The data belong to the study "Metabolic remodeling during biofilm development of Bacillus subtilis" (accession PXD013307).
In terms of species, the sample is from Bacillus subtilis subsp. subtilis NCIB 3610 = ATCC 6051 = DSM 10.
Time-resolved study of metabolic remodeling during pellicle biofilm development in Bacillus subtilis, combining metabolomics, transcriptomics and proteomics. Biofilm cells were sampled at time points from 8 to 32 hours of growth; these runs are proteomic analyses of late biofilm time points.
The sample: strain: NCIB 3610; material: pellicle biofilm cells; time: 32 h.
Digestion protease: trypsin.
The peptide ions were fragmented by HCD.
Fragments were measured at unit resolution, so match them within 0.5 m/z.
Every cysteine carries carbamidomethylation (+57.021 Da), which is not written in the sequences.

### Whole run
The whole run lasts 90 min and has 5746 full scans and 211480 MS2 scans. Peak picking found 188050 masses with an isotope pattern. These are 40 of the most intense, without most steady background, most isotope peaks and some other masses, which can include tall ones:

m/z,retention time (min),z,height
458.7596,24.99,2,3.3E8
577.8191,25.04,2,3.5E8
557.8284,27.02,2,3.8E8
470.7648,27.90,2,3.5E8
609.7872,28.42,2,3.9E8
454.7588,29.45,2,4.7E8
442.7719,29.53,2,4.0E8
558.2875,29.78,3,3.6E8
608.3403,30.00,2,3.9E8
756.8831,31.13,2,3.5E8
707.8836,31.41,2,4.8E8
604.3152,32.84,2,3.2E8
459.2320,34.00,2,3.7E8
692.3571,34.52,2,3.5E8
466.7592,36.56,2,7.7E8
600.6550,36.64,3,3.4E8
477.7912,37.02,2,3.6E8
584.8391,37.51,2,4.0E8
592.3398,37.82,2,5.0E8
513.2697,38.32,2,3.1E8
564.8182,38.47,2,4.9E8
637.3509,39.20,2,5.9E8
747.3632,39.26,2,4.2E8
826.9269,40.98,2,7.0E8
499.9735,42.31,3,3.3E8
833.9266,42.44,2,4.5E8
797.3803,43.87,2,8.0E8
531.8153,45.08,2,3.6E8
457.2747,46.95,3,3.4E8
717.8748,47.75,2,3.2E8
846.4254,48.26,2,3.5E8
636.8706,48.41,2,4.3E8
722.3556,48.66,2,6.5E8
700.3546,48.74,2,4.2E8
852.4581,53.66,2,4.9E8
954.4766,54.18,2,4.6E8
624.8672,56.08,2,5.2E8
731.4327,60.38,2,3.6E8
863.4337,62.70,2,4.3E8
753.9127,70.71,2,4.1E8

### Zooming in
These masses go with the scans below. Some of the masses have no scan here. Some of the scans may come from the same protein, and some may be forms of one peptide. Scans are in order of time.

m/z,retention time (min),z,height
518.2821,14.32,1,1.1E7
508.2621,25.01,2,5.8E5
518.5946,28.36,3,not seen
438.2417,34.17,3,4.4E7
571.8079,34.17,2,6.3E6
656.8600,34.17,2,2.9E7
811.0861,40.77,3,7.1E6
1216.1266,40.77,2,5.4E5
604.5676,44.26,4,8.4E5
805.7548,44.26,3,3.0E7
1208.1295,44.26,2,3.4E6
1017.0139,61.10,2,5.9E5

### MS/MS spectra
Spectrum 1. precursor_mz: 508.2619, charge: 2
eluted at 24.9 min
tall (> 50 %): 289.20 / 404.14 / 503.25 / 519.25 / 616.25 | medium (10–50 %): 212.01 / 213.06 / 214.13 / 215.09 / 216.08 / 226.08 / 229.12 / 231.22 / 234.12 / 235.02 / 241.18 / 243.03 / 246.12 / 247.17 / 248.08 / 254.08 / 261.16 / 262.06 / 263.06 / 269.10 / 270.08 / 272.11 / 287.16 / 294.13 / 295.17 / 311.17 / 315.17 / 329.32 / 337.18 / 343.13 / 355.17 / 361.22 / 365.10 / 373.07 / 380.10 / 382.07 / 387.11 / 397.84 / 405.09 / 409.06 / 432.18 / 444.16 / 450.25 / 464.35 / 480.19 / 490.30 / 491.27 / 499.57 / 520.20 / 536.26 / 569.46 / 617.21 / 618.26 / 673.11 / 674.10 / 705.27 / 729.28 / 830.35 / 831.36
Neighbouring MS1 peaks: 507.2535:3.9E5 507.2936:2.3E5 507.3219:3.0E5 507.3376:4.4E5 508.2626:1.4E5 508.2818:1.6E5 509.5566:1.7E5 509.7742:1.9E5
Sequence: (-17.03)-QAAGSVSASVR, very strong
From: UPF0478 protein YtxG (ytxG, P40779)
Annotated peaks:
226.08  a(3)
254.08  b(3)
294.13  b(4)-NH3
311.17  b(4)
361.22  y(3)
380.10  b(5)-H2O
432.18  y(4)
480.19  b(6)-NH3
499.57  precursor-H2O 2+
519.25  y(5)
520.20  y(5) isotope
618.26  y(6)
705.27  y(7)

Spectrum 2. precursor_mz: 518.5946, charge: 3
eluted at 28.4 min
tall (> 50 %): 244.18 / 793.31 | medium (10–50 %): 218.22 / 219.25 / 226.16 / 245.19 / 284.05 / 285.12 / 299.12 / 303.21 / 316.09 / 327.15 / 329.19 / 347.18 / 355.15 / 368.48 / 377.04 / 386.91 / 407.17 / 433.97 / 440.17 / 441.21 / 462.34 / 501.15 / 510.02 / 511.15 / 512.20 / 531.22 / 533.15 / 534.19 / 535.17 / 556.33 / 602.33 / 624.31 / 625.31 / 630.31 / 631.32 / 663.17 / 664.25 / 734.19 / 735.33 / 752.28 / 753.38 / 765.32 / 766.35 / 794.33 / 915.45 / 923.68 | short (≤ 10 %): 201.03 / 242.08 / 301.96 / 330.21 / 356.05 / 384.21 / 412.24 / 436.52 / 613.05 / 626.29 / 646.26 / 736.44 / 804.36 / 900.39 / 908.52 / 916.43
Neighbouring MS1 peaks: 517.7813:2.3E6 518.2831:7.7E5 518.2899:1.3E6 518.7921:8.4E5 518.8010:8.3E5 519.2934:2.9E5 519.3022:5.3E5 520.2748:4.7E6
Sequence: unidentified

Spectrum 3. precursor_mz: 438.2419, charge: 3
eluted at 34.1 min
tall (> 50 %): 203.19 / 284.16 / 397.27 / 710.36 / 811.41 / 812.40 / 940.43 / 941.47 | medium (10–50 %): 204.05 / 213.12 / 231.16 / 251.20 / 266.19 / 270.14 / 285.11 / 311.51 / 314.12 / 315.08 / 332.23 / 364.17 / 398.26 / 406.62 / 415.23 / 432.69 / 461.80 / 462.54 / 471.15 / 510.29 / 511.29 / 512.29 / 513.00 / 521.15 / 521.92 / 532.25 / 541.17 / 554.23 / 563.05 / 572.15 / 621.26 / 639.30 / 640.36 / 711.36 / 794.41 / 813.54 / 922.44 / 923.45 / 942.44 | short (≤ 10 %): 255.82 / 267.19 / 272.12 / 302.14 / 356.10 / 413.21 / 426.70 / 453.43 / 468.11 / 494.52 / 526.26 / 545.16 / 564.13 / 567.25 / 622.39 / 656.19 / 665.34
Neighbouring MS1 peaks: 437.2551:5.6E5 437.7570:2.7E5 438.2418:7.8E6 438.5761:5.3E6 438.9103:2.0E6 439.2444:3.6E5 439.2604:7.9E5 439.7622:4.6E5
Sequence: GITTETAELLHK, very strong
From: UPF0478 protein YtxG (ytxG, P40779)
Annotated peaks:
255.82  y(4) 2+
266.19  y(2)-H2O
272.12  b(3)
284.16  y(2)
302.14  b(6) 2+
314.12  y(8) 3+
397.27  y(3)
398.26  y(3) isotope
510.29  y(4)
521.15  y(9) 2+
572.15  y(10) 2+
639.30  y(5)
640.36  y(5) isotope
656.19  b(7)-H2O
710.36  y(6)
794.41  y(7)-NH3
811.41  y(7)
940.43  y(8)

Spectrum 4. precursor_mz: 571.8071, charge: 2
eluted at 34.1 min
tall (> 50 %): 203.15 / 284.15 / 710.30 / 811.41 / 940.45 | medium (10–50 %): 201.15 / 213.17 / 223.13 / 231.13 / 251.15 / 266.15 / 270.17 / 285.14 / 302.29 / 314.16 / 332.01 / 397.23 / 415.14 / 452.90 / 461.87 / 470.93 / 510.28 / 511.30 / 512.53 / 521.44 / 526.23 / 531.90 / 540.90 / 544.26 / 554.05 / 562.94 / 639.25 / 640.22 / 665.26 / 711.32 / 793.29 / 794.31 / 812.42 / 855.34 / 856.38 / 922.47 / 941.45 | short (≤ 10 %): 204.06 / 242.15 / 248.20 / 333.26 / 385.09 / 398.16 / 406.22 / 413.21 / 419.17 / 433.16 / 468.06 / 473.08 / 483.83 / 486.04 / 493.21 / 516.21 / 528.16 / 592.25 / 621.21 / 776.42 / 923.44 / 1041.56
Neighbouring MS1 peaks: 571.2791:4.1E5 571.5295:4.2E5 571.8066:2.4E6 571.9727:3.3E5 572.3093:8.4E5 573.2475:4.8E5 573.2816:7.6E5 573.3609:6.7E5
Against scan 3, this peptide measures about 170.10 Da lighter. The two peak together, so the shorter may have broken off the longer in the ion source. The peaks in common include scan 3's y(2), y(3), y(4), y(5), y(6), y(7), y(8) and y(9) 2+.
Sequence: TTETAELLHK, very strong
From: UPF0478 protein YtxG (ytxG, P40779)
Annotated peaks:
203.15  b(2)
266.15  y(2)-H2O
284.15  y(2)
314.16  b(3)-H2O
332.01  b(3)
397.23  y(3)
398.16  y(3) isotope
406.22  y(7) 2+
415.14  b(4)-H2O
433.16  b(4)
470.93  y(8) 2+
486.04  b(5)-H2O
493.21  y(4)-NH3
510.28  y(4)
511.30  y(4) isotope
521.44  y(9) 2+
562.94  precursor-H2O 2+
639.25  y(5)
640.22  y(5) isotope
710.30  y(6)
711.32  y(6) isotope
811.41  y(7)
812.42  y(7) isotope
922.47  y(8)-H2O
940.45  y(8)
941.45  y(8) isotope
1041.56  y(9)

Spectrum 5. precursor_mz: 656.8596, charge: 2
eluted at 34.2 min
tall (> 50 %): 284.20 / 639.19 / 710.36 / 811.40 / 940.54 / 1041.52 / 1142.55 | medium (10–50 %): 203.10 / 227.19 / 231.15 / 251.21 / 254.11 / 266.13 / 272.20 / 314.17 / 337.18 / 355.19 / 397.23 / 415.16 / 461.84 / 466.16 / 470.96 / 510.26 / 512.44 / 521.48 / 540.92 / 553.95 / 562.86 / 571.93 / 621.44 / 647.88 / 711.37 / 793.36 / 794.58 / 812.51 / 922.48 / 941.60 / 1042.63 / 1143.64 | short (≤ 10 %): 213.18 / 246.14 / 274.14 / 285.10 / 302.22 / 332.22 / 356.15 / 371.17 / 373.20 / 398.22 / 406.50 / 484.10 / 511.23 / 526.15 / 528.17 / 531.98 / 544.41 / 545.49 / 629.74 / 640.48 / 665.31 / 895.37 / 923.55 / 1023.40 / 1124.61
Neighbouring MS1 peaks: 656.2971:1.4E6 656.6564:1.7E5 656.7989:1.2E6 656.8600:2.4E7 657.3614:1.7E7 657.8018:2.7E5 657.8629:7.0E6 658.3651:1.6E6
The same neutral mass as scan 3, in a different charge state and at about the same time. Recurring here: scan 3's y(3), y(4), y(5), y(6), y(7), y(8), y(9) 2+ and y(10) 2+.
Sequence: GITTETAELLHK, very strong
From: UPF0478 protein YtxG (ytxG, P40779)
Annotated peaks:
254.11  b(3)-H2O
266.13  y(2)-H2O
272.20  b(3)
284.20  y(2)
355.19  b(4)-H2O
356.15  b(4)-H2O isotope
373.20  b(4)
397.23  y(3)
398.22  y(3) isotope
461.84  y(8)-H2O 2+
470.96  y(8) 2+
510.26  y(4)
511.23  y(4) isotope
521.48  y(9) 2+
562.86  y(10)-H2O 2+
571.93  y(10) 2+
639.19  y(5)
647.88  precursor-H2O 2+
710.36  y(6)
711.37  y(6) isotope
793.36  y(7)-H2O
811.40  y(7)
812.51  y(7) isotope
922.48  y(8)-H2O
923.55  y(8)-H2O isotope
940.54  y(8)
941.60  y(8) isotope
1041.52  y(9)
1042.63  y(9) isotope
1142.55  y(10)
1143.64  y(10) isotope

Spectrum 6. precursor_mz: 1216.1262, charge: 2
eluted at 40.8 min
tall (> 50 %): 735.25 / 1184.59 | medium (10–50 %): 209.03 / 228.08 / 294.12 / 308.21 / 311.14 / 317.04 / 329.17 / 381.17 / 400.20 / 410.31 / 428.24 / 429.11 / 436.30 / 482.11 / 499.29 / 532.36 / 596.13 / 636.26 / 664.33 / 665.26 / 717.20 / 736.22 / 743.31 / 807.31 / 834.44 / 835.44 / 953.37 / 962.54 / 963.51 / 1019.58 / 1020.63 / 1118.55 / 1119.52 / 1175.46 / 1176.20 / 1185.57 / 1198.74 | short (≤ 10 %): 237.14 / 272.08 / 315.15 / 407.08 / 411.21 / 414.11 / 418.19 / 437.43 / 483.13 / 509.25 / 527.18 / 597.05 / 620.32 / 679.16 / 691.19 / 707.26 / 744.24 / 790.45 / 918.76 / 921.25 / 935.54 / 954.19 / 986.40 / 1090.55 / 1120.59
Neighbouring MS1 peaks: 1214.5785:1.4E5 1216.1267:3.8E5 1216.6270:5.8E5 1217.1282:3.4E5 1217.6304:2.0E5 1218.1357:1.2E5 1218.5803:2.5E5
Sequence: LNTVVHAVQGVGASVQQFNTSM(+15.99)K, very strong
From: UPF0478 protein YtxG (ytxG, P40779)
Annotated peaks:
228.08  b(2)
294.12  y(2)
311.14  b(3)-H2O
329.17  b(3)
381.17  y(3)
400.20  a(4)
428.24  b(4)
482.11  y(4)
483.13  y(4) isotope
499.29  a(5)
509.25  b(5)-H2O
527.18  b(5)
596.13  y(5)
597.05  y(5) isotope
636.26  a(6)
664.33  b(6)
665.26  b(6) isotope
735.25  b(7) or y(14) 2+
743.31  y(6)
744.24  y(6) isotope
790.45  y(15)-H2O 2+
834.44  b(8)
835.44  b(8) isotope
962.54  b(9)
963.51  b(9) isotope
1019.58  b(10)
1090.55  a(11)
1118.55  b(11)
1175.46  b(12)

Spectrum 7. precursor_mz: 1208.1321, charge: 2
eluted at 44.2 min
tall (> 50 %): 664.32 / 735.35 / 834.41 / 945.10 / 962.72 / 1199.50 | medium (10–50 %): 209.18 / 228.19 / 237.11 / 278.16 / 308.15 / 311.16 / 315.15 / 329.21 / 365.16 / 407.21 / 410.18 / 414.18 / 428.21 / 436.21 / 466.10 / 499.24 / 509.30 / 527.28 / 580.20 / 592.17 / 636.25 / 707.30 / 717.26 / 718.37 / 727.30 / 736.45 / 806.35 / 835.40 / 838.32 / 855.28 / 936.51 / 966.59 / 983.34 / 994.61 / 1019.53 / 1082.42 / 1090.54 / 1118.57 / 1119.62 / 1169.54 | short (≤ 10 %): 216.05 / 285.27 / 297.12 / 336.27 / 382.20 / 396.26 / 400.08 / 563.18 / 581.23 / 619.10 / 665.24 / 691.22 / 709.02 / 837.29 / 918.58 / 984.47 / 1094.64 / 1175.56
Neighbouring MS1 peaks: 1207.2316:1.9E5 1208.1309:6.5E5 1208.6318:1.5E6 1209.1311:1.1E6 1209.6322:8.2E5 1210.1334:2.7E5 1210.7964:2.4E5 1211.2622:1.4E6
Relative to scan 6, this peptide measures about 15.99 Da lighter. The peaks in common include scan 6's b(3), b(4), b(5), b(6), b(8), b(10), b(11) and b(12). Moved by the same mass: that scan's y(2) to 278.16, y(3) to 365.16, y(4) to 466.10, y(5) to 580.20, y(6) to 727.30.
Sequence: LNTVVHAVQGVGASVQQFNTSMK, very strong
From: UPF0478 protein YtxG (ytxG, P40779)
Annotated peaks:
228.19  b(2)
278.16  y(2)
311.16  b(3)-H2O
329.21  b(3)
365.16  y(3)
400.08  a(4)
410.18  b(4)-H2O
428.21  b(4)
466.10  y(4)
499.24  a(5)
509.30  b(5)-H2O
527.28  b(5)
563.18  y(5)-NH3
580.20  y(5)
581.23  y(5) isotope
664.32  b(6)
665.24  b(6) isotope
707.30  a(7)
717.26  b(7)-H2O
718.37  b(7)-NH3
727.30  y(6)
735.35  b(7)
736.45  b(7) isotope
806.35  a(8)
834.41  b(8)
835.40  b(8) isotope
837.29  y(7)-H2O
838.32  y(7)-NH3
855.28  y(7)
918.58  b(18) 2+
945.10  y(18) 2+
983.34  y(8)
984.47  y(8) isotope
994.61  y(19) 2+
1019.53  b(10)
1082.42  y(9)
1090.54  a(11)
1094.64  y(21) 2+
1118.57  b(11)
1119.62  b(11) isotope
1169.54  y(10)
1175.56  b(12)
1199.50  precursor-H2O 2+

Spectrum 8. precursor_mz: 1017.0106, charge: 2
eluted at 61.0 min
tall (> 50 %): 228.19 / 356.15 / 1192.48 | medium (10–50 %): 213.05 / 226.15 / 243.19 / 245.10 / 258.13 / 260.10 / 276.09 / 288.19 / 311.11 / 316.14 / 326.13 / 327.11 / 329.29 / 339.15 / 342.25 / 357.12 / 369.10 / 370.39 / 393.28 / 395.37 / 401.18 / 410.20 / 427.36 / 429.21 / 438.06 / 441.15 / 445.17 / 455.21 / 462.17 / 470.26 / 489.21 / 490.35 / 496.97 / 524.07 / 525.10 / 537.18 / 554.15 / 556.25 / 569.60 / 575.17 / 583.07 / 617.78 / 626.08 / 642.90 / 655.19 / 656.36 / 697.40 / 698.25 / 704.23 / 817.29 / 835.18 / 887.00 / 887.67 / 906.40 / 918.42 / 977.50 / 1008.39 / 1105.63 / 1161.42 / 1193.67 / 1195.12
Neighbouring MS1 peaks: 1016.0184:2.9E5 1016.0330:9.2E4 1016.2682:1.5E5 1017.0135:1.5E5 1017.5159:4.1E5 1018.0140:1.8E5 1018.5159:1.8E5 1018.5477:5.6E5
Sequence: INQVVTWSQAAMEIWEK, very strong
From: UPF0478 protein YtxG (ytxG, P40779)
Annotated peaks:
228.19  b(2)
258.13  y(2)-H2O
276.09  y(2)
339.15  b(3)-NH3
356.15  b(3)
357.12  b(3) isotope
438.06  b(4)-NH3
445.17  y(3)-NH3
455.21  b(4)
462.17  y(3)
489.21  y(8) 2+
537.18  b(5)-NH3
554.15  b(5)
575.17  y(4)
655.19  b(6)
704.23  y(5)
817.29  y(6)-H2O
835.18  y(6)
906.40  y(7)
977.50  y(8)
1105.63  y(9)
1192.48  y(10)
1193.67  y(10) isotope

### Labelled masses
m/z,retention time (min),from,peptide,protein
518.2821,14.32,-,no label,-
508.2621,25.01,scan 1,(-17.03)-QAAGSVSASVR,ytxG
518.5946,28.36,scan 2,no label,-
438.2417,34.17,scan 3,GITTETAELLHK,ytxG
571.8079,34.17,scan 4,TTETAELLHK,ytxG
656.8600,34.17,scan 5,GITTETAELLHK,ytxG
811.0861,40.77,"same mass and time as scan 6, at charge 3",LNTVVHAVQGVGASVQQFNTSM(+15.99)K,ytxG
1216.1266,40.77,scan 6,LNTVVHAVQGVGASVQQFNTSM(+15.99)K,ytxG
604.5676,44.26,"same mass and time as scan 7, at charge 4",LNTVVHAVQGVGASVQQFNTSMK,ytxG
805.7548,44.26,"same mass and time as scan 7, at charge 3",LNTVVHAVQGVGASVQQFNTSMK,ytxG
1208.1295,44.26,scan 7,LNTVVHAVQGVGASVQQFNTSMK,ytxG
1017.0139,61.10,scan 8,INQVVTWSQAAMEIWEK,ytxG

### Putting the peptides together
- Scans 1, 3, 4, 5, 6, 7 and 8: 5 peptides of UPF0478 protein YtxG (ytxG, P40779). These scans cover residues 50-61, 76-109 and 115-131 of its 140 residues.